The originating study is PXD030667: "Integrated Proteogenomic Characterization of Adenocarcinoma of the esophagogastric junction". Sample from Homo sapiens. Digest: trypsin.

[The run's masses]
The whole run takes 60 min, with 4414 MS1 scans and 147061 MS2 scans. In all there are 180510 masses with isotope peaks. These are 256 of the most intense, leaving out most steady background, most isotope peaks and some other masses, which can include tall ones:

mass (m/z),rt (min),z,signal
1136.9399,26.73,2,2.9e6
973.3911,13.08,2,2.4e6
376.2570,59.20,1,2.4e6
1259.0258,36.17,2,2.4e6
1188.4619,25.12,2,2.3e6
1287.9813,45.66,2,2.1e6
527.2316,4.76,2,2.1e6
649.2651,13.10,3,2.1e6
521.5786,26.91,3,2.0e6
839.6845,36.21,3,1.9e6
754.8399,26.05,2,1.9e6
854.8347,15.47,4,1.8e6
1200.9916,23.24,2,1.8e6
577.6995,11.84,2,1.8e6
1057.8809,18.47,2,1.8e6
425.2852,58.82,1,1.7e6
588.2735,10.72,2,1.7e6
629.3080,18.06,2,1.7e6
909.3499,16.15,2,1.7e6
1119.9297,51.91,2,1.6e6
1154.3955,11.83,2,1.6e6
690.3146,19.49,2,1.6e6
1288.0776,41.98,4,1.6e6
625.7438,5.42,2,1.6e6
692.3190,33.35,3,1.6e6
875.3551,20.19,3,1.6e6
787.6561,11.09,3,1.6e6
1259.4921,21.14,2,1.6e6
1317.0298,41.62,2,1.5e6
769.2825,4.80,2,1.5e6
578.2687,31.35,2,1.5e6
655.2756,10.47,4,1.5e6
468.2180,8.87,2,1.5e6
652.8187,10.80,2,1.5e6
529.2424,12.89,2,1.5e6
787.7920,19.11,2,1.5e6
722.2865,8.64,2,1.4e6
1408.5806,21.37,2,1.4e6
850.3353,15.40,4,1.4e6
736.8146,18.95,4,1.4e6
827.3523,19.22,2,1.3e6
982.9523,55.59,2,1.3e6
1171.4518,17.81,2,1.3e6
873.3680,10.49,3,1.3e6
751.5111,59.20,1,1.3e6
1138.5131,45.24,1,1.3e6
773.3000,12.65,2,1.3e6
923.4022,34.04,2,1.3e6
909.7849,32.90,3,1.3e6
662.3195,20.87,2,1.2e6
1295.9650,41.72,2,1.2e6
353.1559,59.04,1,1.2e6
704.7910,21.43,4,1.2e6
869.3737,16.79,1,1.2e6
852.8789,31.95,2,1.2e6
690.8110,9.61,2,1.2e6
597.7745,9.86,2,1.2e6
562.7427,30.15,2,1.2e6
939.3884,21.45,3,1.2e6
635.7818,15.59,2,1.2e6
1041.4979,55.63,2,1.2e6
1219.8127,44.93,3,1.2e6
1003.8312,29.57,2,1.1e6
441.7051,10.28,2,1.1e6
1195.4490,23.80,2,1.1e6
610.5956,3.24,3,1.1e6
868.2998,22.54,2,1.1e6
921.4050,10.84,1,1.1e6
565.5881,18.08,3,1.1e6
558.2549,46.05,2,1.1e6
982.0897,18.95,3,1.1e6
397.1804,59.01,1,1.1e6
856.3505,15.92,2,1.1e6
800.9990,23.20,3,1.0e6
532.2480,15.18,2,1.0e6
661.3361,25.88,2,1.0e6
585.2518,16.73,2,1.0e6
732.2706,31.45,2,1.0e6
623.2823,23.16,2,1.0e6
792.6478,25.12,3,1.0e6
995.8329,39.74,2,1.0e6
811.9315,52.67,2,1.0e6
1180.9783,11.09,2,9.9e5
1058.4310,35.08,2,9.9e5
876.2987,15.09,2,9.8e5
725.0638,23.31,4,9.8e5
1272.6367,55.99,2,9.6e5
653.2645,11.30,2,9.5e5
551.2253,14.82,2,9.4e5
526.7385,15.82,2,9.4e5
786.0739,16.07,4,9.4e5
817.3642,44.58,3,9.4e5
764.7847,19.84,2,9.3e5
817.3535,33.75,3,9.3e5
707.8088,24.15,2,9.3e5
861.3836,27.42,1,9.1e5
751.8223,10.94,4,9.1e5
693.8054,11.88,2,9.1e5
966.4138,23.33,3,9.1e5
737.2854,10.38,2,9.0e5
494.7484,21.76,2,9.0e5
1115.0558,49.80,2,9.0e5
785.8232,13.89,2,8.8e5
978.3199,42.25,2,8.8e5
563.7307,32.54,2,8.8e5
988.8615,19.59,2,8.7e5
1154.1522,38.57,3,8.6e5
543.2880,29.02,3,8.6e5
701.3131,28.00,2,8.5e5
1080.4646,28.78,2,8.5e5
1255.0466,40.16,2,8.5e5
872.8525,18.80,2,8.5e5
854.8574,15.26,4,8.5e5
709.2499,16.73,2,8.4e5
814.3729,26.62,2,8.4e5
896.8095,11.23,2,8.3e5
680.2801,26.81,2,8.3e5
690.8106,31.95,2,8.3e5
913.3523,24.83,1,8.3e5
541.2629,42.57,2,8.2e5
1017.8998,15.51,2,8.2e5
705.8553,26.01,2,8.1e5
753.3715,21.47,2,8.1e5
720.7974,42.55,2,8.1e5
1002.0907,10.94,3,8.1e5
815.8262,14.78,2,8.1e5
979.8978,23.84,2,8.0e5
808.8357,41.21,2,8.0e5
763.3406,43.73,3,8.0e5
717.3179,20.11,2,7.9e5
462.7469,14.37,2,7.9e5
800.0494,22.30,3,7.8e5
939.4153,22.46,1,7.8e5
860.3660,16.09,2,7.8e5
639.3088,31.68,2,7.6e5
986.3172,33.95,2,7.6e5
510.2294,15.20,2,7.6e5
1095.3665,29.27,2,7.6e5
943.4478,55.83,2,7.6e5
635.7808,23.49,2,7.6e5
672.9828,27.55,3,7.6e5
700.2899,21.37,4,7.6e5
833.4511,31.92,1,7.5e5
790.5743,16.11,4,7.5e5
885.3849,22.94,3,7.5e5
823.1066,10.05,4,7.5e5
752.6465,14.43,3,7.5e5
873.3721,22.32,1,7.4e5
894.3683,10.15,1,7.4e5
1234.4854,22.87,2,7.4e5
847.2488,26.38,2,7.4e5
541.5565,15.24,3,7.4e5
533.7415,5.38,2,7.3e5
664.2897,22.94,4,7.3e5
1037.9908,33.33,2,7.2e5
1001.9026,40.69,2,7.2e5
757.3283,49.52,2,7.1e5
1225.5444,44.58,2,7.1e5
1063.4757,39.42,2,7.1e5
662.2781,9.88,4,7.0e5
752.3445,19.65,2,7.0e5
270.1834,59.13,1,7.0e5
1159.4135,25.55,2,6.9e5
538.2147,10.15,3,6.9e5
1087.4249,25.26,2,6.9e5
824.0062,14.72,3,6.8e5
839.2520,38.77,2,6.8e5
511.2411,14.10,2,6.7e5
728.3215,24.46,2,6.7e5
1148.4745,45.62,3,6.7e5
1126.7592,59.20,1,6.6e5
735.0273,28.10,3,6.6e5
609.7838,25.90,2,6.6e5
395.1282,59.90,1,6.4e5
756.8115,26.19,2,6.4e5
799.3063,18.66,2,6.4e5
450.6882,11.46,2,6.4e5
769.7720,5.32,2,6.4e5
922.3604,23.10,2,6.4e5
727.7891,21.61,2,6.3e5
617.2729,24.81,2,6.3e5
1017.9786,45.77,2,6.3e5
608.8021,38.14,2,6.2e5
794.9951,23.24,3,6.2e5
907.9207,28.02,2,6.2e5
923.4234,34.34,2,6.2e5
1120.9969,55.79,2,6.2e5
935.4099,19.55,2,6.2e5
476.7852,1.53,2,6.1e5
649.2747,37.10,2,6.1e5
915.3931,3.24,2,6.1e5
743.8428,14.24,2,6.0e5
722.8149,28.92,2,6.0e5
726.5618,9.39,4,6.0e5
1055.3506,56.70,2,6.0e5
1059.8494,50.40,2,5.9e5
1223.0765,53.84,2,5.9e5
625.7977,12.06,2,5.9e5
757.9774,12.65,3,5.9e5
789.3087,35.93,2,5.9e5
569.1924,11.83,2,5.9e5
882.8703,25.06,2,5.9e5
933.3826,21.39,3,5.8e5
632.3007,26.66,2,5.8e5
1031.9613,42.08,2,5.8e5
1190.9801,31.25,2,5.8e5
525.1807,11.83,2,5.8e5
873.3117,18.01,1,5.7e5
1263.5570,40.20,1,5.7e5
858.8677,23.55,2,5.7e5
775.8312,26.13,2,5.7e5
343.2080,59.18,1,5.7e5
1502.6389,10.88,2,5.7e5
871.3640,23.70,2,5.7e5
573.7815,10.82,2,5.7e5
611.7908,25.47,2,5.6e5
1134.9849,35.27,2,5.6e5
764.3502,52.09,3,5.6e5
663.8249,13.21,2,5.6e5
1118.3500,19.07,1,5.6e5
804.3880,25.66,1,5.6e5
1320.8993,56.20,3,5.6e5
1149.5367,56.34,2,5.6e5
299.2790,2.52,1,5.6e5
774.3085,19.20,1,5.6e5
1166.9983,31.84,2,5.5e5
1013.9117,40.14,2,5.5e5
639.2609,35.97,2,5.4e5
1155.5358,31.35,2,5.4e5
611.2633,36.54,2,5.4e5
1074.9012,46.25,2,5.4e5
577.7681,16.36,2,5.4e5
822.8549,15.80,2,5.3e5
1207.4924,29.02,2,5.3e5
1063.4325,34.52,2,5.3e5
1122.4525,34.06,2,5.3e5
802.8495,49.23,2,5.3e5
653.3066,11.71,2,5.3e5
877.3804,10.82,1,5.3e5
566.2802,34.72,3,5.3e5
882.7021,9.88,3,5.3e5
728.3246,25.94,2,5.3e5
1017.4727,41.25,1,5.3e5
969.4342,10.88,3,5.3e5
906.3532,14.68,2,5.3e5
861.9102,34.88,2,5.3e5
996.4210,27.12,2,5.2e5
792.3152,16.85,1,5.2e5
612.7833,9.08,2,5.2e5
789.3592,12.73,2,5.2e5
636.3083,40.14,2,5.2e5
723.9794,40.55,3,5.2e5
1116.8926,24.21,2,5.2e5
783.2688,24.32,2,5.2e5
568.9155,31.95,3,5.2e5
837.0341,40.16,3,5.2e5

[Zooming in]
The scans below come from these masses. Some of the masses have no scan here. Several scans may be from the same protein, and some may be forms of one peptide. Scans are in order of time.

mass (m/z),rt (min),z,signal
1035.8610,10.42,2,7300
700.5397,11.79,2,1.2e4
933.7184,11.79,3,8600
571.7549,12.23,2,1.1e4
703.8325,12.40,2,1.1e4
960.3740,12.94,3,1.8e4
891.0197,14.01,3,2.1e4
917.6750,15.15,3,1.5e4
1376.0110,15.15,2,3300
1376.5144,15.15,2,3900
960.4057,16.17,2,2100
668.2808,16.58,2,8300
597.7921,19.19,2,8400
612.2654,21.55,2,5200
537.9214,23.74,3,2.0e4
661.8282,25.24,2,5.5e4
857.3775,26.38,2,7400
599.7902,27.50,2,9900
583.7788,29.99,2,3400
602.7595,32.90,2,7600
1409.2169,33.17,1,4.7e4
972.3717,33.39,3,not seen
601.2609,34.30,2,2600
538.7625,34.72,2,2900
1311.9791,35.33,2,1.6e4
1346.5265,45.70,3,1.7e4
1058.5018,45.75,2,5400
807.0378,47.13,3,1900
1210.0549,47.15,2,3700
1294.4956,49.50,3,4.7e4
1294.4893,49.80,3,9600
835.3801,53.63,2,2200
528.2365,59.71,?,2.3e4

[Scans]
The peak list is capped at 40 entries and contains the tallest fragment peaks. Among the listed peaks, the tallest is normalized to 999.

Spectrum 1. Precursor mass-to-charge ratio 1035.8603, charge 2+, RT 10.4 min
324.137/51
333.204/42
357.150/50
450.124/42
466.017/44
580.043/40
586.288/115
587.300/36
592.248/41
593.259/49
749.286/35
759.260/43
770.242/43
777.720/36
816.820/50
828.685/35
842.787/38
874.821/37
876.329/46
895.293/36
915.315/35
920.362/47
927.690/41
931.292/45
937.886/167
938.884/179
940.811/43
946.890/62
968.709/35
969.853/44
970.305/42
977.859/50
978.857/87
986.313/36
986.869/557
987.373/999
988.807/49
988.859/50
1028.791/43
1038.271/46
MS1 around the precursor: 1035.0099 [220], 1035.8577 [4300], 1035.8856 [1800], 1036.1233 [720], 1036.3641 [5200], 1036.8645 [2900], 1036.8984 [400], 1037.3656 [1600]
Annotated peaks: 592.25 (y5), 931.29 (y8 +GS[+79.9663]D), 586.29 (b5), 986.87 (parent-H3PO4++), 987.37 (parent-H3PO4++ 13C)
Call: RSDVQEES[+79.9663]EGS[+79.9663]DTDDNK, outside chance, 35%; else RSDVQEES[+79.9663]EGSDT[+79.9663]DDNK, outside chance, 10%; else something unlisted, uncertain, 55%

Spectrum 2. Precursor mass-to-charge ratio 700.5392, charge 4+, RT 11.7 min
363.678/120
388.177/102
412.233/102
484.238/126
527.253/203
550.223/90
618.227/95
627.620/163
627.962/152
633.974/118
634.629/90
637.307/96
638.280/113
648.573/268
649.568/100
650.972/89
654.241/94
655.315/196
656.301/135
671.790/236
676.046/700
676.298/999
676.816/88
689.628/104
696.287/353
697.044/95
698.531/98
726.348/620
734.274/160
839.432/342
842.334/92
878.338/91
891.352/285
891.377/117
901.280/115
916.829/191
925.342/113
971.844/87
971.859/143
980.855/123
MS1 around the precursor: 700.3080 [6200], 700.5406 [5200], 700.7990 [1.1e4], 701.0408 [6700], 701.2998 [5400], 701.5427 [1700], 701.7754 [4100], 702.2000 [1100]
Annotated peaks: 412.23 (y3 +HQK), 527.25 (y4 +D), 655.32 (y5 +Q), 726.35 (y6 +A), 363.68 (y6++), 839.43 (y7 +I), 388.18 (b4), 734.27 (b7 +AC[+57.0215]D), 901.28 (b8 +S[+79.9663]), 916.83 (b17++), 980.86 (b18++ +Q), 654.24 (b18+++), 842.33 (b23+++), 637.31 (y5-H2O), 638.28 (y5-NH3), 971.86 (b18-H2O++), 676.05 (parent-H3PO4++++), 696.29 (parent-NH3++++), 676.30 (parent-H3PO4++++ 13C)
Call: KSDGAC[+57.0215]DS[+79.9663]PSSDKENSSQIAQDHQK, favoured, 70%; else KSDGAC[+57.0215]DSPS[+79.9663]SDKENSSQIAQDHQK, outside chance, 5%; else something unlisted, outside chance, 25%

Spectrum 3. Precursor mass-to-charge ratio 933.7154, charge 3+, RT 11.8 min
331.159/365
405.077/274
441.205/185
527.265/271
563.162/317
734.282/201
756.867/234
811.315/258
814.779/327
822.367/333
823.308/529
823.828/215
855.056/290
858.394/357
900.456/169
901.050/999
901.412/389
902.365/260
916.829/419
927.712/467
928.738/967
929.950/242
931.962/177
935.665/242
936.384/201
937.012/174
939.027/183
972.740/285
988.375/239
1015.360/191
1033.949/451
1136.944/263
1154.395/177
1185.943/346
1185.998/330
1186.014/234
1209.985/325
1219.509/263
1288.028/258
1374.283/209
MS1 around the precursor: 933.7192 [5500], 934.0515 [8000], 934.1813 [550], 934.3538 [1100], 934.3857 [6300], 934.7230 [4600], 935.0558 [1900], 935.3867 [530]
Annotated peaks: 756.87 (y13++), 901.41 (y16++ +SSD), 331.16 (b3 +KSD), 916.83 (b17++), 1136.94 (b21++), 1186.01 (y22-H3PO4++), 441.21 (b5-H2O), 1185.94 (b22-NH3++), 901.05 (parent-H3PO4+++), 927.71 (parent-H2O+++)
Call: KSDGAC[+57.0215]DS[+79.9663]PSSDKENSSQIAQDHQK, uncertain, 60%; else KSDGAC[+57.0215]DSPS[+79.9663]SDKENSSQIAQDHQK, outside chance, 10%; else KSDGAC[+57.0215]DSPSS[+79.9663]DKENSSQIAQDHQK, outside chance, 5%; else KSDGAC[+57.0215]DSPSSDKENSS[+79.9663]QIAQDHQK, outside chance, 5%; else something unlisted, outside chance, 20%

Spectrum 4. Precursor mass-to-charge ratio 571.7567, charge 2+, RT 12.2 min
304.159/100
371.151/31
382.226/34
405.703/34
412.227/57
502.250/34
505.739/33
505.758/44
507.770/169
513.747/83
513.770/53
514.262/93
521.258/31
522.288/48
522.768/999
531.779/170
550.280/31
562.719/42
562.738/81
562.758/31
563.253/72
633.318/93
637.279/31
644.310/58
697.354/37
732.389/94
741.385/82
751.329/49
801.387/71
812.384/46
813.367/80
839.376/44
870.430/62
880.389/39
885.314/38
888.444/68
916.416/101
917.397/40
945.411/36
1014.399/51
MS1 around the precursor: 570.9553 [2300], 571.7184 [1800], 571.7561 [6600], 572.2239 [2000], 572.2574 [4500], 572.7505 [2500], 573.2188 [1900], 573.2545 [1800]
Annotated peaks: 304.16 (y2 +ER), 633.32 (y5 +TVE), 732.39 (y6 +V), 839.38 (b7), 514.26 (y4-H2O), 888.44 (y8-H3PO4), 412.23 (b4-H3PO4), 741.39 (b7-H3PO4), 870.43 (b8-H3PO4), 522.77 (parent-H3PO4++), 562.76 (parent-H2O++), 563.25 (parent-NH3++)
Call: RSS[+79.9663]VTVEER, uncertain, 50%; else RS[+79.9663]SVTVEER, uncertain, 45%

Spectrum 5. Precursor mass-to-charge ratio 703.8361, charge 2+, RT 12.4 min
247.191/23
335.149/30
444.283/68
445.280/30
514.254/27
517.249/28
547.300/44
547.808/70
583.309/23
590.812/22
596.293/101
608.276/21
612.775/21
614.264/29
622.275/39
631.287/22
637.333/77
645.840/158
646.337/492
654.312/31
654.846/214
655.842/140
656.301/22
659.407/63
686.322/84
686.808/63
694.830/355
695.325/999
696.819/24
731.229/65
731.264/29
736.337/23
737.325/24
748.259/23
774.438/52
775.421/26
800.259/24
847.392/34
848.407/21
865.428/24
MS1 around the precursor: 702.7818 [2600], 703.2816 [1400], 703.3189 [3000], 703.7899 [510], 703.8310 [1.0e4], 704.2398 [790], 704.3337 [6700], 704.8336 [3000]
Annotated peaks: 444.28 (y4), 659.41 (y6 +SK), 774.44 (y7 +D), 596.29 (y10++ +HS[+79.9663]L), 547.30 (y10-H3PO4++), 335.15 (b3-H2O), 737.33 (b7-H3PO4), 622.28 (b11-NH3++), 654.85 (parent-H3PO4++), 694.83 (parent-H2O++), 695.33 (parent-NH3++)
Call: QSHS[+79.9663]LDSKPTVK, secure, 98%

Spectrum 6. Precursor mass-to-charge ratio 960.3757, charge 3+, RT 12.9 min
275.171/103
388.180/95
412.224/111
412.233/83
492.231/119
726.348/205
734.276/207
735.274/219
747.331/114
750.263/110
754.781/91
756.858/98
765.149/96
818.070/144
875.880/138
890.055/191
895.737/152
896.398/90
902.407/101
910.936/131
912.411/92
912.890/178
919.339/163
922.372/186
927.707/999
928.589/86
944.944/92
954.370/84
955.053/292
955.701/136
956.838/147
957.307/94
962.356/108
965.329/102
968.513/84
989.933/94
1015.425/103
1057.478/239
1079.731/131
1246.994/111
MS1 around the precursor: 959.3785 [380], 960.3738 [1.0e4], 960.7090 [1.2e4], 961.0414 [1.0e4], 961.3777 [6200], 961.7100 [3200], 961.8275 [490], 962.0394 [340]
Annotated peaks: 275.17 (y2 +QK), 412.23 (y3 +H), 726.35 (y6 +AQD), 989.93 (y17++), 388.18 (b4), 734.28 (b7 +AC[+57.0215]D), 927.71 (parent-H3PO4+++), 954.37 (parent-H2O+++)
Call: KSDGAC[+57.0215]DS[+79.9663]PSSDKENSS[+79.9663]QIAQDHQK, outside chance, 30%; else KSDGAC[+57.0215]DS[+79.9663]PSSDKENS[+79.9663]SQIAQDHQK, outside chance, 25%; else KSDGAC[+57.0215]DS[+79.9663]PSS[+79.9663]DKENSSQIAQDHQK, outside chance, 15%; else KSDGAC[+57.0215]DS[+79.9663]PS[+79.9663]SDKENSSQIAQDHQK, outside chance, 10%; else something unlisted, outside chance, 20%

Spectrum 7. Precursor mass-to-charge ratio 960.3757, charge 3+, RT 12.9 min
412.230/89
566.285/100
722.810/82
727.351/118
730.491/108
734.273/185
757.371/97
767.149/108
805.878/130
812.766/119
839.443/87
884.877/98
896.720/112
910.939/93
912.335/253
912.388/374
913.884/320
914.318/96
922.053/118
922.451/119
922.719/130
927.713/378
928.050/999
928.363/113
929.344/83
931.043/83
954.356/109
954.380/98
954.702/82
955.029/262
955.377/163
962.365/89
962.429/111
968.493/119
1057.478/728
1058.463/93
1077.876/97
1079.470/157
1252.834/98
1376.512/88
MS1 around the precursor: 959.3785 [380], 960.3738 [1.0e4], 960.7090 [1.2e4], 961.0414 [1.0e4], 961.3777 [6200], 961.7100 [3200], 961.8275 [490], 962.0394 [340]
Annotated peaks: 412.23 (y3 +HQK), 839.44 (y7), 734.27 (b7), 812.77 (b14++), 805.88 (y14-NH3++), 927.71 (parent-H3PO4+++), 954.38 (parent-H2O+++), 954.70 (parent-NH3+++), 928.05 (parent-H3PO4+++ 13C), 955.03 (parent-NH3+++ 13C)
Call: KSDGAC[+57.0215]DS[+79.9663]PSS[+79.9663]DKENSSQIAQDHQK, outside chance, 15%; else KSDGAC[+57.0215]DS[+79.9663]PS[+79.9663]SDKENSSQIAQDHQK, outside chance, 15%; else KSDGAC[+57.0215]DS[+79.9663]PSSDKENSS[+79.9663]QIAQDHQK, outside chance, 10%; else KSDGAC[+57.0215]DS[+79.9663]PSSDKENS[+79.9663]SQIAQDHQK, outside chance, 5%; else something unlisted, uncertain, 55%

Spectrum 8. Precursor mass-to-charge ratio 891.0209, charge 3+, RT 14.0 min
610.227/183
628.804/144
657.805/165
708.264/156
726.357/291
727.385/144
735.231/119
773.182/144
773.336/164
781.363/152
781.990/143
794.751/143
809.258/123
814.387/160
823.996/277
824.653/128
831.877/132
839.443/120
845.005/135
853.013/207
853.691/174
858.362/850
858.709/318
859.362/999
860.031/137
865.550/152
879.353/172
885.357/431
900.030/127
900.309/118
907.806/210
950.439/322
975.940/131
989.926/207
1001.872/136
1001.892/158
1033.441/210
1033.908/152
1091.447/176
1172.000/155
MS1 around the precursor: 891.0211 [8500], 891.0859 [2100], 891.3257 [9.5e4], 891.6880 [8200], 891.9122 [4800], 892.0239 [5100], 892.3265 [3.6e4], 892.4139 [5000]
Annotated peaks: 726.36 (y6), 839.44 (y7 +I), 989.93 (y17++), 1033.44 (y18++ +S), 809.26 (b15++), 907.81 (b17-H2O++), 858.36 (parent-H3PO4+++), 885.36 (parent-NH3+++)
Call: SDGAC[+57.0215]DSPSSDKENS[+79.9663]SQIAQDHQK, outside chance, 15%; else SDGAC[+57.0215]DSPSSDKENSS[+79.9663]QIAQDHQK, outside chance, 10%; else SDGAC[+57.0215]DSPSS[+79.9663]DKENSSQIAQDHQK, outside chance, 10%; else SDGAC[+57.0215]DSPS[+79.9663]SDKENSSQIAQDHQK, outside chance, 10%; else something unlisted, uncertain, 55%

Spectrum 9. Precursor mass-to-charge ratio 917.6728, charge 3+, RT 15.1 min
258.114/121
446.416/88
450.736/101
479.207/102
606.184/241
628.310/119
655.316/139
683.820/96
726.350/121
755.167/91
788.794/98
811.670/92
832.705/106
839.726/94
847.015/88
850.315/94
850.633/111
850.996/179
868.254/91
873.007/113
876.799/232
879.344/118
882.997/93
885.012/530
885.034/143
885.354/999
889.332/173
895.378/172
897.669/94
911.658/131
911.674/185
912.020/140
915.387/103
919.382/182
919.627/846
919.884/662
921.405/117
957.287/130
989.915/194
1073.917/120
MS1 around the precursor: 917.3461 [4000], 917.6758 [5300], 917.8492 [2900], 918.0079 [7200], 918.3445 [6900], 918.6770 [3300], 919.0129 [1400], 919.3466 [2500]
Annotated peaks: 655.32 (y5), 726.35 (y6 +A), 989.92 (y17++), 606.18 (b6), 683.82 (y12-H3PO4++), 755.17 (b7-H2O), 885.01 (parent-H3PO4+++), 911.67 (parent-H2O+++), 912.02 (parent-NH3+++), 885.35 (parent-H3PO4+++ 13C)
Call: SDGAC[+57.0215]DS[+79.9663]PSSDKENSS[+79.9663]QIAQDHQK, outside chance, 25%; else SDGAC[+57.0215]DS[+79.9663]PSSDKENS[+79.9663]SQIAQDHQK, outside chance, 15%; else SDGAC[+57.0215]DS[+79.9663]PSS[+79.9663]DKENSSQIAQDHQK, outside chance, 5%; else SDGAC[+57.0215]DS[+79.9663]PS[+79.9663]SDKENSSQIAQDHQK, outside chance, 5%; else something unlisted, uncertain, 50%

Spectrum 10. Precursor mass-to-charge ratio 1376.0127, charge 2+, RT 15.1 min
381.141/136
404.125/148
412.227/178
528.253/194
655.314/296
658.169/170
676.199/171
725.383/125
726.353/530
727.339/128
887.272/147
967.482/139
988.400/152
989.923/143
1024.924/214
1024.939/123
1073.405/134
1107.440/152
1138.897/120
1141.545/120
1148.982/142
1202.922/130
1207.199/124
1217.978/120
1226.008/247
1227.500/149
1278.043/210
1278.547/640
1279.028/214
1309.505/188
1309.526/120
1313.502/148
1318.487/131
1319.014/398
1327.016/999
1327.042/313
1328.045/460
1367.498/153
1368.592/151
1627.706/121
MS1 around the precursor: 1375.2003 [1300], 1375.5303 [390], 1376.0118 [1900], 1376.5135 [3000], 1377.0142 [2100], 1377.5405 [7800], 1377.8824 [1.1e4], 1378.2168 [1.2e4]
Annotated peaks: 412.23 (y3 +HQK), 655.31 (y5 +QD), 726.35 (y6 +A), 967.48 (y8 +QI), 1141.55 (y10 +SS), 989.92 (y17++), 1073.41 (y18++ +S[+79.9663]), 1226.01 (y22-H3PO4++), 1327.02 (parent-H3PO4++), 1367.50 (parent-NH3++)
Call: SDGAC[+57.0215]DS[+79.9663]PSS[+79.9663]DKENSSQIAQDHQK, outside chance, 30%; else SDGAC[+57.0215]DS[+79.9663]PS[+79.9663]SDKENSSQIAQDHQK, outside chance, 25%; else SDGAC[+57.0215]DS[+79.9663]PSSDKENSS[+79.9663]QIAQDHQK, outside chance, 15%; else SDGAC[+57.0215]DS[+79.9663]PSSDKENS[+79.9663]SQIAQDHQK, outside chance, 5%; else something unlisted, outside chance, 25%

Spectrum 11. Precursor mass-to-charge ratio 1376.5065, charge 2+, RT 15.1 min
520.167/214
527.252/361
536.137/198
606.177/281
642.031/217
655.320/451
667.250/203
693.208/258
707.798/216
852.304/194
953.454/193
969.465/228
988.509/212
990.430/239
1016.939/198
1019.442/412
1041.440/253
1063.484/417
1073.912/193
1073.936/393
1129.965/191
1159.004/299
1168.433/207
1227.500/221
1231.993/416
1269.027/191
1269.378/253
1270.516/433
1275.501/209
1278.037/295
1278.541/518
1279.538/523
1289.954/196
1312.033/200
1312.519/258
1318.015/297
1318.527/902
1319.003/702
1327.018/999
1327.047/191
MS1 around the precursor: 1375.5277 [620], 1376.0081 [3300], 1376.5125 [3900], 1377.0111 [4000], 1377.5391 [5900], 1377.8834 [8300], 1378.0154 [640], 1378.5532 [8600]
Annotated peaks: 527.25 (y4), 655.32 (y5 +Q), 606.18 (b6), 693.21 (b7 +S), 1318.53 (y11-NH3), 1327.02 (parent-H3PO4++)
Call: SDGAC[+57.0215]DSPSS[+79.9663]DKENSS[+79.9663]QIAQDHQK at M+1, outside chance, 15%; else SDGAC[+57.0215]DSPS[+79.9663]SDKENSS[+79.9663]QIAQDHQK at M+1, outside chance, 15%; else SDGAC[+57.0215]DSPSS[+79.9663]DKENS[+79.9663]SQIAQDHQK at M+1, outside chance, 5%; else SDGAC[+57.0215]DSPS[+79.9663]SDKENS[+79.9663]SQIAQDHQK at M+1, outside chance, 5%; else something unlisted, uncertain, 60%

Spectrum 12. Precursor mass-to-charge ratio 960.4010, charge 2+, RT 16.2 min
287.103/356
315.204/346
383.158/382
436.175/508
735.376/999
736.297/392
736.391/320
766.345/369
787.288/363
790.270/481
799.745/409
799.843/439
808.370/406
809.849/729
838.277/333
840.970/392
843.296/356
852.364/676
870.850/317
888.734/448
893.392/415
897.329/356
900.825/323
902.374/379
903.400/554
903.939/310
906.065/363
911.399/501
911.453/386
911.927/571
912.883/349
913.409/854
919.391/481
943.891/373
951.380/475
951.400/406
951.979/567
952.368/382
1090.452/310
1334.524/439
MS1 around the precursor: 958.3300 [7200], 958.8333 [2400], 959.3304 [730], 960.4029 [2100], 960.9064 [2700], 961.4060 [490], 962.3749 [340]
Annotated peaks: 315.20 (y3 +PAK), 735.38 (y7), 902.37 (y8 +S[+79.9663]), 1090.45 (y10 +ST), 852.36 (y16++), 799.84 (y15-H2O++), 383.16 (b4-H2O), 951.40 (parent-H2O++)
Call: ESSPSVQDSTS[+79.9663]PGEHPAK, favoured, 80%; else ESSPSVQDS[+79.9663]TSPGEHPAK, outside chance, 10%

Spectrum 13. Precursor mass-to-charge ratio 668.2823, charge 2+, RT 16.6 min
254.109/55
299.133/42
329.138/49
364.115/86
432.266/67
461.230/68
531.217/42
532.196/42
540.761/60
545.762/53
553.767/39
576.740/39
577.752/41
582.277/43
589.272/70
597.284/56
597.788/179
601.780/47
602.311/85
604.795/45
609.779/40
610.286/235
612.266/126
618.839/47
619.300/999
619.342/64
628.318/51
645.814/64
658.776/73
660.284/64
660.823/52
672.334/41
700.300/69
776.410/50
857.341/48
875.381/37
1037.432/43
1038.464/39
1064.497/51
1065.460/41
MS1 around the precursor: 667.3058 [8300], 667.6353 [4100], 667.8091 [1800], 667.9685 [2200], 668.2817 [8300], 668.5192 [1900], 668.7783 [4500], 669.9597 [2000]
Annotated peaks: 432.27 (y3 +TRR), 700.30 (y5 +TS[+79.9663]), 1037.43 (y8 +YSS), 299.13 (b3 +[+42.0106]-AAN), 776.41 (y7-H3PO4), 857.34 (y7-NH3), 531.22 (b5-H2O), 532.20 (b5-NH3), 619.30 (parent-H3PO4++)
Call: [+42.0106]-AANYSSTS[+79.9663]TRR, uncertain, 40%; else [+42.0106]-AANYSS[+79.9663]TSTRR, outside chance, 15%; else [+42.0106]-AANYS[+79.9663]STSTRR, outside chance, 15%; else [+42.0106]-AANYSST[+79.9663]STRR, outside chance, 10%; else something unlisted, outside chance, 20%

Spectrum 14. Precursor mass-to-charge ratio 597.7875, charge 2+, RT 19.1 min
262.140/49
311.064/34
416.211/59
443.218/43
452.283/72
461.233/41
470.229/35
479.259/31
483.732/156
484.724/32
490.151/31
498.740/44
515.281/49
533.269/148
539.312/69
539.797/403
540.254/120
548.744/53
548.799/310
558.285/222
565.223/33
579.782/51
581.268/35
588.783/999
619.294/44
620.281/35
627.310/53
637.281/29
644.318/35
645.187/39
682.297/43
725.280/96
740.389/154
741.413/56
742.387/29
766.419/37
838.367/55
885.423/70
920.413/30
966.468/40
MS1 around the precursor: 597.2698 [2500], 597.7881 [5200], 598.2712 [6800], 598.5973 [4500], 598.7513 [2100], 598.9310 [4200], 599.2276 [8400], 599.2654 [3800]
Annotated peaks: 461.23 (y4), 558.29 (y5 +P), 725.28 (y6 +S[+79.9663]), 838.37 (y7 +L), 966.47 (y8 +K), 483.73 (y8++), 533.27 (y9++ +V), 920.41 (b8), 443.22 (y4-H2O), 627.31 (y6-H3PO4), 740.39 (y7-H3PO4), 452.28 (b4-H2O), 539.31 (b5-H3PO4), 619.29 (b5-H2O), 548.80 (parent-H3PO4++), 588.78 (parent-H2O++)
Call: EVKLS[+79.9663]PEGQK, secure, 99%

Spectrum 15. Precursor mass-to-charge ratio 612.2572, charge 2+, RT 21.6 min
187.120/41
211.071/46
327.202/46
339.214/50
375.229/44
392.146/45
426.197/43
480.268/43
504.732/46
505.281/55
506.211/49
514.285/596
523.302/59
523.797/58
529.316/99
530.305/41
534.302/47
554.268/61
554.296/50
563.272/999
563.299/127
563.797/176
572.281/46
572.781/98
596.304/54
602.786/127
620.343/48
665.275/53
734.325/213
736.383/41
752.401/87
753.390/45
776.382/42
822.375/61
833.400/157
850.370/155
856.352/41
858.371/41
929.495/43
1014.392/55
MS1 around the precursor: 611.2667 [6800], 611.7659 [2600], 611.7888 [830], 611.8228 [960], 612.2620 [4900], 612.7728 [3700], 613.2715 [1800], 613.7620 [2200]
Annotated peaks: 375.23 (y3 +LSR), 620.34 (y6 +ASS), 856.35 (y8-H3PO4), 339.21 (b3-H3PO4), 506.21 (b4-H3PO4), 563.27 (parent-H3PO4++)
Call: RIS[+79.9663]S[+79.9663]ASSLSR, favoured, 70%; else RIS[+79.9663]SASS[+79.9663]LSR, outside chance, 5%; else something unlisted, outside chance, 25%

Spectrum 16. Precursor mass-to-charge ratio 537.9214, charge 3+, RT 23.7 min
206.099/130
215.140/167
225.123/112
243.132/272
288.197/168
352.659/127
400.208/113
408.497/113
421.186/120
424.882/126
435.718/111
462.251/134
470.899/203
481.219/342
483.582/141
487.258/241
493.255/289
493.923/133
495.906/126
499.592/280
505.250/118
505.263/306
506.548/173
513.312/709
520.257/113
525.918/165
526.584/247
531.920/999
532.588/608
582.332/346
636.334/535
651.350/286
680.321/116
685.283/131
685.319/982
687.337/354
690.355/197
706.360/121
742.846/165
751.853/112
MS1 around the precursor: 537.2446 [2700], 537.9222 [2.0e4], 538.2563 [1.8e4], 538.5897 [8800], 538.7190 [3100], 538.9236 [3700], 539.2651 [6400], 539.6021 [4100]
Annotated peaks: 513.31 (y4), 680.32 (y5 +S[+79.9663]), 481.22 (y8++ +GHS), 685.32 (y12++), 243.13 (b2 +EL), 651.35 (b6), 582.33 (y5-H3PO4), 636.33 (y12-H3PO4++), 225.12 (b2-H2O), 520.26 (b5-H2O), 690.36 (b7-H2O), 215.14 (a2), 505.26 (parent-H3PO4+++), 531.92 (parent-H2O+++)
Call: ELGTHLGHSS[+79.9663]PQIR, probable, 85%; else something unlisted, outside chance, 15%

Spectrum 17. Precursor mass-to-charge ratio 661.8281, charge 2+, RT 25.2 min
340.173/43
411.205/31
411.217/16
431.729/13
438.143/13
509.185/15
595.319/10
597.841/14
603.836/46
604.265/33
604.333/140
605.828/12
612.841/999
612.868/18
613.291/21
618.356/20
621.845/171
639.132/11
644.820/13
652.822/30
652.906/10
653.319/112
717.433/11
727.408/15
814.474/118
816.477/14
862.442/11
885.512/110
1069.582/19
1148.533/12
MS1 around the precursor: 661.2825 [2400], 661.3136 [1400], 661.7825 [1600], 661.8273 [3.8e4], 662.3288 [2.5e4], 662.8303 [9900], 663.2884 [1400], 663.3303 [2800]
Annotated peaks: 618.36 (y6), 717.43 (y7 +V), 814.47 (y8 +P), 885.51 (y9 +A), 438.14 (b3 +RNS[+79.9663]), 509.19 (b4 +A), 1148.53 (b11), 340.17 (b3-H3PO4), 411.21 (b4-H3PO4), 612.84 (parent-H3PO4++), 652.82 (parent-H2O++), 653.32 (parent-NH3++)
Call: RNS[+79.9663]APVSVSAVR, probable, 90%

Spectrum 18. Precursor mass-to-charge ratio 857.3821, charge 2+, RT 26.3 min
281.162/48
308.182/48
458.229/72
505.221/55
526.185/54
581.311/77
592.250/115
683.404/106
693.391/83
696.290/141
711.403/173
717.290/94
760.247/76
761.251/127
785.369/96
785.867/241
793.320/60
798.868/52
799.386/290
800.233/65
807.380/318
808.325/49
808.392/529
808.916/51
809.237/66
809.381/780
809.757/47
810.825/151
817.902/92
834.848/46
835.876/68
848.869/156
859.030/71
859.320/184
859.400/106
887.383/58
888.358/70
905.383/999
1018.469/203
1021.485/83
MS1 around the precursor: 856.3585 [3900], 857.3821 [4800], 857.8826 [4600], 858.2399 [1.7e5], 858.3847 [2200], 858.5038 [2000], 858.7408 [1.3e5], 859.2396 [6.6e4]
Annotated peaks: 505.22 (y4), 592.25 (y5 +S), 808.33 (y7 +TD), 905.38 (y8 +P), 1018.47 (y9 +I), 793.32 (y14++), 526.19 (b4), 696.29 (b6 +GI), 809.38 (b7 +I), 887.38 (y8-H2O), 888.36 (y8-NH3), 711.40 (b7-H3PO4), 808.39 (parent-H3PO4++), 848.87 (parent-NH3++)
Call: KTS[+79.9663]EGIIPTDSDNEK, favoured, 65%; else KT[+79.9663]SEGIIPTDSDNEK, outside chance, 35%

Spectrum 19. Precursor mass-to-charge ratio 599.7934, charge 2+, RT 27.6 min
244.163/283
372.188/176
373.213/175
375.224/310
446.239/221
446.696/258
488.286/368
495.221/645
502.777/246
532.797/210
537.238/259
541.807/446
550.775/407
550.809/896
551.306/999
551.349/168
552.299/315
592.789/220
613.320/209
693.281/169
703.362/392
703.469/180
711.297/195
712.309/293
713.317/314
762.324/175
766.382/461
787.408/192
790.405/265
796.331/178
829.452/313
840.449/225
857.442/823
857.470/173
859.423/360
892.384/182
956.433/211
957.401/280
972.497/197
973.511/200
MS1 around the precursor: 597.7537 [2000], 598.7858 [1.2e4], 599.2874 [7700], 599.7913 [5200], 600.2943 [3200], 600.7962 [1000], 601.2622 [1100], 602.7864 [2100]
Annotated peaks: 244.16 (y2 +PK), 488.29 (y4 +PF), 703.36 (y7 +GSA), 790.41 (y8 +S), 957.40 (y9 +S[+79.9663]), 711.30 (b7), 859.42 (y9-H3PO4), 972.50 (y10-H3PO4), 613.32 (b7-H3PO4), 693.28 (b7-H2O), 857.44 (b9-H3PO4), 550.81 (parent-H3PO4++), 551.31 (parent-H3PO4++ 13C)
Call: KIS[+79.9663]SGSAPFPK, probable, 90%; else KISS[+79.9663]GSAPFPK, outside chance, 5%

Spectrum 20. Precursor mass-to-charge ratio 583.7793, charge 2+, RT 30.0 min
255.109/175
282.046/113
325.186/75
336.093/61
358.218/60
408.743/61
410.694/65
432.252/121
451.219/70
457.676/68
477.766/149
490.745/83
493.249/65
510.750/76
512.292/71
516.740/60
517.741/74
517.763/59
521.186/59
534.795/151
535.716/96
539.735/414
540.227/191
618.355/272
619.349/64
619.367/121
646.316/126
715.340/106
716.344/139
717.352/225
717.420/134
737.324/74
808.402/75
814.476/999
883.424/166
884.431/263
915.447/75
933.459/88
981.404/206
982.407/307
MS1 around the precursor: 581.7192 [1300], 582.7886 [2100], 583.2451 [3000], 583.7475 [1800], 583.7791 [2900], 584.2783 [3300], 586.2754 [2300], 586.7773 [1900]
Against scan 17, this peptide measures about 156.10 Da lighter. The peaks in common include scan 17's y6, y7 and y8. Shifted by that mass: scan 17's b3 to 282.05 (b2 here).
Annotated peaks: 432.25 (y4), 618.36 (y6 +SV), 717.42 (y7 +V), 814.48 (y8 +P), 282.05 (b2 +NS[+79.9663]), 477.77 (y10-H3PO4++), 517.76 (y10-H2O++), 255.11 (b3-H3PO4), 451.22 (b5-H3PO4), 534.80 (parent-H3PO4++), 336.09 (internal-S[+79.9663]AP)
Call: NS[+79.9663]APVSVSAVR, secure, 99%

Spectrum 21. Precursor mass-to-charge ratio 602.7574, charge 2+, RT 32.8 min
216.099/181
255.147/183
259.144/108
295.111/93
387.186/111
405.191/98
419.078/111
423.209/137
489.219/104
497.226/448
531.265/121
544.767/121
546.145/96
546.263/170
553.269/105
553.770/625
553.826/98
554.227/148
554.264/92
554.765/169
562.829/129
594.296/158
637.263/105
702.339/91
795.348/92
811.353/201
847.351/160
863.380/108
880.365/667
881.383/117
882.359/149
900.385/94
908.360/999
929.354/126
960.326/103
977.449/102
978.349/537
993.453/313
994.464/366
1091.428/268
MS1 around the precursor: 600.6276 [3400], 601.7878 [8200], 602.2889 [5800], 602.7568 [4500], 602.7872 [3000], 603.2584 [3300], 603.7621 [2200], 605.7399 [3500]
Annotated peaks: 405.19 (y3 +EEK), 811.35 (y6 +NEY), 978.35 (y7 +S[+79.9663]), 1091.43 (y8 +L), 637.26 (b5), 929.35 (b7 +YE), 387.19 (y3-H2O), 880.37 (y7-H3PO4), 960.33 (y7-H2O), 993.45 (y8-H3PO4), 497.23 (y8-H3PO4++), 702.34 (b6-H3PO4), 553.77 (parent-H3PO4++), 994.46 (y8-H3PO4 13C)
Call: ILS[+79.9663]NEYEEK, secure, 99%

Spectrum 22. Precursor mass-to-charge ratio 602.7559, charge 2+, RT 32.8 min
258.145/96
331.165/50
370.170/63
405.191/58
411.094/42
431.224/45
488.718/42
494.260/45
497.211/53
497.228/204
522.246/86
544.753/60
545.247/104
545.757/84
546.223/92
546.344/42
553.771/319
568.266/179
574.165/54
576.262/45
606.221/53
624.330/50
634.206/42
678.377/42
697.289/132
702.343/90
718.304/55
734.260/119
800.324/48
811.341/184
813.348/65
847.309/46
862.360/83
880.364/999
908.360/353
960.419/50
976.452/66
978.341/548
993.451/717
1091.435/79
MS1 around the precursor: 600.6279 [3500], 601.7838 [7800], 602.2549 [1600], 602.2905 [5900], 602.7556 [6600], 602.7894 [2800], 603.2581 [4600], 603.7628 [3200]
Same precursor as scan 21 and at about the same time. Shared peaks include that scan's y3, y6, y7 and y8.
Annotated peaks: 405.19 (y3 +EEK), 568.27 (y4 +Y), 811.34 (y6 +NE), 978.34 (y7 +S[+79.9663]), 1091.44 (y8 +L), 546.22 (y8++), 800.32 (b6), 258.15 (y2-H2O), 880.36 (y7-H3PO4), 993.45 (y8-H3PO4), 497.23 (y8-H3PO4++), 702.34 (b6-H3PO4), 960.42 (b8-H3PO4), 553.77 (parent-H3PO4++), 411.09 (internal-S[+79.9663]NE)
Call: ILS[+79.9663]NEYEEK, secure, 99%

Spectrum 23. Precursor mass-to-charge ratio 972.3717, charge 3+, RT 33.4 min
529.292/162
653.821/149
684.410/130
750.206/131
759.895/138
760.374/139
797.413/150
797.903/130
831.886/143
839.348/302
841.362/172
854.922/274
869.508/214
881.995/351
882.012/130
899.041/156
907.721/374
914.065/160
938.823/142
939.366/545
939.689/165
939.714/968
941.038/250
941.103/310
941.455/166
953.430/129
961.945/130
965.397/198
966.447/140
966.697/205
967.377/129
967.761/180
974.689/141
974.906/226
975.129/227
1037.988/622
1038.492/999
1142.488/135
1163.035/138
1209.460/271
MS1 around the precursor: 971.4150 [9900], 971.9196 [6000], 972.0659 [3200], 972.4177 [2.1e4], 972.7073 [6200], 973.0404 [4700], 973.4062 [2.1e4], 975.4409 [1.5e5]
Annotated peaks: no assignments
Call: not identified

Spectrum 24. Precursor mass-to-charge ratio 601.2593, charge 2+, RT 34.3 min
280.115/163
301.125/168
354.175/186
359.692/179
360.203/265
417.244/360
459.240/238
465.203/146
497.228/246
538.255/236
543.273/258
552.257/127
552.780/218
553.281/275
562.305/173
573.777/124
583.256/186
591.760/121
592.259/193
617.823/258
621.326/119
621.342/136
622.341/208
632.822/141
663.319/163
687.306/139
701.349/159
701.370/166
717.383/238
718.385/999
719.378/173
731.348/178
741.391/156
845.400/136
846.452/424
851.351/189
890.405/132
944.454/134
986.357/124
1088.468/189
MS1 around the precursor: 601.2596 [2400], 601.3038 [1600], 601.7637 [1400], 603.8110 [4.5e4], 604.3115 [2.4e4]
Annotated peaks: 417.24 (y3 +LER), 621.34 (y5 +GF), 718.39 (y6 +P), 359.69 (y6++), 846.45 (y7 +Q), 701.37 (y6-NH3), 687.31 (b7-H3PO4), 592.26 (parent-H2O++)
Call: T[+79.9663]SSQPGFLER, outside chance, 35%; else TS[+79.9663]SQPGFLER, outside chance, 25%; else TSS[+79.9663]QPGFLER, outside chance, 10%; else something unlisted, outside chance, 30%

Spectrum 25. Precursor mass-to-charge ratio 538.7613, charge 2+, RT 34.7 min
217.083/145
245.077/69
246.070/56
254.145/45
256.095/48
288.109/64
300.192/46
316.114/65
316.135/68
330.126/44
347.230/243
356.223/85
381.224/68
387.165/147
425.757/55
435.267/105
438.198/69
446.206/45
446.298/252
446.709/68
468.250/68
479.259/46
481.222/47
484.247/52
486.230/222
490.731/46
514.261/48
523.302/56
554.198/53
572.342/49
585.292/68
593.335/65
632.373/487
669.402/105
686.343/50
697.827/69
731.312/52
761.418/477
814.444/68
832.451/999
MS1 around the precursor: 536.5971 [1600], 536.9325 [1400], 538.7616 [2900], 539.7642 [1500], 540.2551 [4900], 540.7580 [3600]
Annotated peaks: no assignments
Call: no peptide assigned

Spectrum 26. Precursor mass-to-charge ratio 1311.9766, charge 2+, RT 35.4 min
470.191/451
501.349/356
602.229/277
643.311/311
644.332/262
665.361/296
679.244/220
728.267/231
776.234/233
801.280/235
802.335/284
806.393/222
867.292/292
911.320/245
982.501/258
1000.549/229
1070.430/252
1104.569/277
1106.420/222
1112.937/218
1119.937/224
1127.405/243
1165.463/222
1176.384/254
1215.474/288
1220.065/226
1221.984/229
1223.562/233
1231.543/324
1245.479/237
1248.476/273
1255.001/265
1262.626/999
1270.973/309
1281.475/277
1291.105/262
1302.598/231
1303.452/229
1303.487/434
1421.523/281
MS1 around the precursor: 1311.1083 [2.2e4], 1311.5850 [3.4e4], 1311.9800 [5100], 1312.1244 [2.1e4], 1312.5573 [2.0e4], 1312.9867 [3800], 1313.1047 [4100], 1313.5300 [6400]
Annotated peaks: no assignments
Call: not identified

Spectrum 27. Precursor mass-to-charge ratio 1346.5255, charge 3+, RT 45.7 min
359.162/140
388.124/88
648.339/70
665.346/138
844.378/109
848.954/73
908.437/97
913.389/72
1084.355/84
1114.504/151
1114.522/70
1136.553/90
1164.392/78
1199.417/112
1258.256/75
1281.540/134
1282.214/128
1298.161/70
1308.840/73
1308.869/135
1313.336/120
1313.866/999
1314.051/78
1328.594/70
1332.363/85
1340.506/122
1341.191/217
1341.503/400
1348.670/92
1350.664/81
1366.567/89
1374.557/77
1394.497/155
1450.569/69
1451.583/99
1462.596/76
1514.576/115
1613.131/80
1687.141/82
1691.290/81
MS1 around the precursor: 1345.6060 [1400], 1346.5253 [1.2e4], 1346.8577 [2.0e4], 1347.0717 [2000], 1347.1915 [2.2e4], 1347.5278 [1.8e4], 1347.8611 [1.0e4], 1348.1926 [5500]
Annotated peaks: 665.35 (y5), 908.44 (y7 +QD), 1136.55 (y9 +EV), 1114.50 (y19++), 359.16 (b3 +RSD), 844.38 (b7), 1084.36 (b18++), 1394.50 (b24++), 1687.14 (b29++), 1613.13 (y28-H3PO4++), 913.39 (b8-H3PO4), 1313.87 (parent-H3PO4+++), 1340.51 (parent-H2O+++)
Call: RSDVQEES[+79.9663]EGS[+79.9663]DTDDNKDSAAFEDNEVQDEFLEK, uncertain, 45%; else RSDVQEES[+79.9663]EGSDT[+79.9663]DDNKDSAAFEDNEVQDEFLEK, outside chance, 20%; else RSDVQEESEGS[+79.9663]DT[+79.9663]DDNKDSAAFEDNEVQDEFLEK, outside chance, 10%; else RSDVQEES[+79.9663]EGSDTDDNKDS[+79.9663]AAFEDNEVQDEFLEK, outside chance, 5%; else something unlisted, outside chance, 20%

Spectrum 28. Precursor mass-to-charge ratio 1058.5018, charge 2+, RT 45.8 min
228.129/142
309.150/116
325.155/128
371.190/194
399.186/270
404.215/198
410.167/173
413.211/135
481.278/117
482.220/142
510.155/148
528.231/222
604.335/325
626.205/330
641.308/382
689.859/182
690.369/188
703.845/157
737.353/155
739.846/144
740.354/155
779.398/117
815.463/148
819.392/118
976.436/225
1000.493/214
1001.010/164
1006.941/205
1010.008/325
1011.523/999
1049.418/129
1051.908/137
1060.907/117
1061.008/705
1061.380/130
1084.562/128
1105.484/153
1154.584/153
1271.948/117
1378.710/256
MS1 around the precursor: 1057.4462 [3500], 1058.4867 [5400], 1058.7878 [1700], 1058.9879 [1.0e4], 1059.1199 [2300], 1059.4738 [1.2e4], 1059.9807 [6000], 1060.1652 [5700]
Annotated peaks: 404.22 (y4), 604.34 (y6 +SL), 737.35 (b8)
Call: GPSGVQPNPAETS[+79.9663]PISLAEGK, uncertain, 50%; else GPSGVQPNPAET[+79.9663]SPISLAEGK, outside chance, 5%; else something unlisted, uncertain, 45%

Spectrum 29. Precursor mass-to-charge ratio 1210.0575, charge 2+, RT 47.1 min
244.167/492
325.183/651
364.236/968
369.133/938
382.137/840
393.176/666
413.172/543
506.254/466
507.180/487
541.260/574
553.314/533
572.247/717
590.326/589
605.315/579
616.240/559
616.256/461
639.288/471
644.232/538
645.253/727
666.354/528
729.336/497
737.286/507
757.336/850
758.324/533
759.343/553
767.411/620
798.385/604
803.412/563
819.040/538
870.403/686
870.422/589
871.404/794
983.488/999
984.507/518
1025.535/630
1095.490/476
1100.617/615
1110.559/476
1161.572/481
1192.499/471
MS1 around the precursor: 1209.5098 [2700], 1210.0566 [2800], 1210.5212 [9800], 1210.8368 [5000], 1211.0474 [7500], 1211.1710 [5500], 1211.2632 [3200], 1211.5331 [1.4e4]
Annotated peaks: 244.17 (y2 +PK), 507.18 (b5), 757.34 (b7 +HI), 870.42 (b8 +L), 983.49 (b9 +I), 1110.56 (y10-H3PO4), 729.34 (a7)
Call: TSSAC[+57.0215]HILINNPINAC[+57.0215]ELS[+79.9663]PK, probable, 90%

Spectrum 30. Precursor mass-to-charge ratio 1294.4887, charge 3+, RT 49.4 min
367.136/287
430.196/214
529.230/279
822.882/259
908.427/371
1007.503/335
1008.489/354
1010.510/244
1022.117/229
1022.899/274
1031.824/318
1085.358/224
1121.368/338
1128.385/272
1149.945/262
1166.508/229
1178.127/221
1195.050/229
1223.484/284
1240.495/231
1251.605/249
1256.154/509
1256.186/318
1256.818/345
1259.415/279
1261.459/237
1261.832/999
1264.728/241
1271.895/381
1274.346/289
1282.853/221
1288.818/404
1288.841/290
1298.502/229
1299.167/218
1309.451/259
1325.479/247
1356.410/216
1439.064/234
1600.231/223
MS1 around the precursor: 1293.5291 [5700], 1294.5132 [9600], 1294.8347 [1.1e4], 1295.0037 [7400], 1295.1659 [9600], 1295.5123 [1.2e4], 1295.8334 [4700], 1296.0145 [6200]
Annotated peaks: 908.43 (y7), 1007.50 (y8 +V), 430.20 (b4), 1128.39 (b10), 1085.36 (b19++), 1261.83 (parent-H3PO4+++), 1288.82 (parent-NH3+++)
Call: SDVQEES[+79.9663]EGSDTDDNKDS[+79.9663]AAFEDNEVQDEFLEK, outside chance, 15%; else SDVQEES[+79.9663]EGS[+79.9663]DTDDNKDSAAFEDNEVQDEFLEK, outside chance, 15%; else SDVQEESEGS[+79.9663]DTDDNKDS[+79.9663]AAFEDNEVQDEFLEK, outside chance, 10%; else SDVQEES[+79.9663]EGSDT[+79.9663]DDNKDSAAFEDNEVQDEFLEK, outside chance, 5%; else something unlisted, uncertain, 55%

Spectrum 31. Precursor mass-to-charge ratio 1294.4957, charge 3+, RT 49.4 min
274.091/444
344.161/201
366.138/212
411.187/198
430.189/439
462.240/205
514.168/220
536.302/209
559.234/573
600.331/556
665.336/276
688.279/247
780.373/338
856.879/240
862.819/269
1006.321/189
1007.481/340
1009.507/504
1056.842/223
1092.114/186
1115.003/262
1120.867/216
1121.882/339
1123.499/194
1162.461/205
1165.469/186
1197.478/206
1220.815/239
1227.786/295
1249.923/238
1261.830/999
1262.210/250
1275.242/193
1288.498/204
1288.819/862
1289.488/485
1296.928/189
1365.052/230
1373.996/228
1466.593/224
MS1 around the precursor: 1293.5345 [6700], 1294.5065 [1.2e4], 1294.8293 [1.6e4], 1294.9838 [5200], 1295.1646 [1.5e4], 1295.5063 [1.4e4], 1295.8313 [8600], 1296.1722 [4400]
Annotated peaks: 536.30 (y4), 665.34 (y5 +E), 780.37 (y6 +D), 1007.48 (y8 +VQ), 856.88 (y14++), 430.19 (b4), 559.23 (b5 +E), 688.28 (b6 +E), 1120.87 (b20++), 1249.92 (b22-H2O++), 1261.83 (parent-H3PO4+++), 1288.50 (parent-H2O+++), 1288.82 (parent-NH3+++)
Call: SDVQEESEGS[+79.9663]DTDDNKDS[+79.9663]AAFEDNEVQDEFLEK, outside chance, 15%; else SDVQEES[+79.9663]EGS[+79.9663]DTDDNKDSAAFEDNEVQDEFLEK, outside chance, 10%; else SDVQEES[+79.9663]EGSDTDDNKDS[+79.9663]AAFEDNEVQDEFLEK, outside chance, 10%; else SDVQEESEGS[+79.9663]DT[+79.9663]DDNKDSAAFEDNEVQDEFLEK, outside chance, 5%; else something unlisted, uncertain, 60%

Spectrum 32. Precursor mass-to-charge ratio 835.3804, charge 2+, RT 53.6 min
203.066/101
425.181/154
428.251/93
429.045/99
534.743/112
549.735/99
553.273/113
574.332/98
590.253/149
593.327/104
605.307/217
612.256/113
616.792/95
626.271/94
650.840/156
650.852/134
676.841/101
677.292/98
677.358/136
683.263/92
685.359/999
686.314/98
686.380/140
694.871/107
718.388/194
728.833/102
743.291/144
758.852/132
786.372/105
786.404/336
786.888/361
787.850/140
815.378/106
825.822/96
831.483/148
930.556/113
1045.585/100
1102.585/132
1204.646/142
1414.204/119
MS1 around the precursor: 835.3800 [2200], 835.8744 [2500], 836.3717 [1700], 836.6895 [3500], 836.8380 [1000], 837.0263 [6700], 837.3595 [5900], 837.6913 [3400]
Annotated peaks: 605.31 (y5), 718.39 (y6 +L), 831.48 (y7 +L), 930.56 (y8 +V), 1045.59 (y9 +D), 1102.59 (y10 +G), 650.85 (y12++ +PT), 203.07 (b2 +SD), 593.33 (y11-H2O++), 685.36 (y13-H3PO4++), 786.40 (parent-H3PO4++)
Call: SDS[+79.9663]PTGDVLLDETLK, probable, 95%

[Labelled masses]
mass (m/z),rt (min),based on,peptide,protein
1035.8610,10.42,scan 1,RSDVQEES[+79.9663]EGS[+79.9663]DTDDNK (only a guess),"BAZ1B, if the peptide is right"
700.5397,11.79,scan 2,KSDGAC[+57.0215]DS[+79.9663]PSSDKENSSQIAQDHQK (uncertain),"BAZ1B, if the peptide is right"
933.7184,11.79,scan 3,KSDGAC[+57.0215]DS[+79.9663]PSSDKENSSQIAQDHQK (uncertain),"BAZ1B, if the peptide is right"
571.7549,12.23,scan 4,RSS[+79.9663]VTVEER (site uncertain),FAM110A
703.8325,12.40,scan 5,QSHS[+79.9663]LDSKPTVK,ARHGAP31
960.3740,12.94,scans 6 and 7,KSDGAC[+57.0215]DS[+79.9663]PSSDKENSS[+79.9663]QIAQDHQK (only a guess),"BAZ1B, if the peptide is right"
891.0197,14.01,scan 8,SDGAC[+57.0215]DSPSSDKENS[+79.9663]SQIAQDHQK (only a guess),"BAZ1B, if the peptide is right"
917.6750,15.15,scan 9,SDGAC[+57.0215]DS[+79.9663]PSSDKENSS[+79.9663]QIAQDHQK (only a guess),"BAZ1B, if the peptide is right"
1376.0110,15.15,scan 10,SDGAC[+57.0215]DS[+79.9663]PSS[+79.9663]DKENSSQIAQDHQK (only a guess),"BAZ1B, if the peptide is right"
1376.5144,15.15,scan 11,SDGAC[+57.0215]DSPSS[+79.9663]DKENSS[+79.9663]QIAQDHQK at M+1 (only a guess),"BAZ1B, if the peptide is right"
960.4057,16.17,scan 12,ESSPSVQDSTS[+79.9663]PGEHPAK (site uncertain),ARHGAP31
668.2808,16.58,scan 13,[+42.0106]-AANYSSTS[+79.9663]TRR (site uncertain),TMEM43
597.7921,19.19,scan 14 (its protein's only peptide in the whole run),EVKLS[+79.9663]PEGQK,TRIM5 (rests on one peptide)
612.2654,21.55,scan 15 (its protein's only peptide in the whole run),RIS[+79.9663]S[+79.9663]ASSLSR (uncertain),"GPR25, if the peptide is right (rests on one peptide)"
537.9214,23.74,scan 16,ELGTHLGHSS[+79.9663]PQIR,ARHGAP31
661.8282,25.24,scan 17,RNS[+79.9663]APVSVSAVR,ARHGAP31
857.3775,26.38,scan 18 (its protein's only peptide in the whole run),KTS[+79.9663]EGIIPTDSDNEK (site uncertain),PREX2 (rests on one peptide)
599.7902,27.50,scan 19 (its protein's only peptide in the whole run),KIS[+79.9663]SGSAPFPK (site uncertain),SPRY3 (rests on one peptide)
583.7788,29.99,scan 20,NS[+79.9663]APVSVSAVR,ARHGAP31
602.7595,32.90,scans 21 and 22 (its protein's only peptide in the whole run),ILS[+79.9663]NEYEEK,CCDC80 (rests on one peptide)
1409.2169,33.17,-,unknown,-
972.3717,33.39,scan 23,unknown,-
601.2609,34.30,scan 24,T[+79.9663]SSQPGFLER (only a guess),"TMEM43, if the peptide is right"
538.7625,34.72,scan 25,unknown,-
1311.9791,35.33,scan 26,unknown,-
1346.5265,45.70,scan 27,RSDVQEES[+79.9663]EGS[+79.9663]DTDDNKDSAAFEDNEVQDEFLEK (site uncertain),BAZ1B
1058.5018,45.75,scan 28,GPSGVQPNPAETS[+79.9663]PISLAEGK (uncertain),"ARHGAP31, if the peptide is right"
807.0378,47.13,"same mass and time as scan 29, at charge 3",TSSAC[+57.0215]HILINNPINAC[+57.0215]ELS[+79.9663]PK,CCP110
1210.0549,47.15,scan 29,TSSAC[+57.0215]HILINNPINAC[+57.0215]ELS[+79.9663]PK,CCP110
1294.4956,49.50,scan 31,SDVQEESEGS[+79.9663]DTDDNKDS[+79.9663]AAFEDNEVQDEFLEK (only a guess),"BAZ1B, if the peptide is right"
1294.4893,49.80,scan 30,SDVQEES[+79.9663]EGSDTDDNKDS[+79.9663]AAFEDNEVQDEFLEK (only a guess),"BAZ1B, if the peptide is right"
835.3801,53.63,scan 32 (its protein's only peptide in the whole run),SDS[+79.9663]PTGDVLLDETLK,GOLPH3L (rests on one peptide)
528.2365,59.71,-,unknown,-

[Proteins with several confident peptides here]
- Scans 5, 12, 16, 17 and 20: 5 peptides of Rho GTPase-activating protein 31 (ARHGAP31, Q2M1Z3). These scans cover residues 951-962, 1045-1058, 1070-1087 and 1176-1187 of its 1444 residues. Scan 28 may belong here too.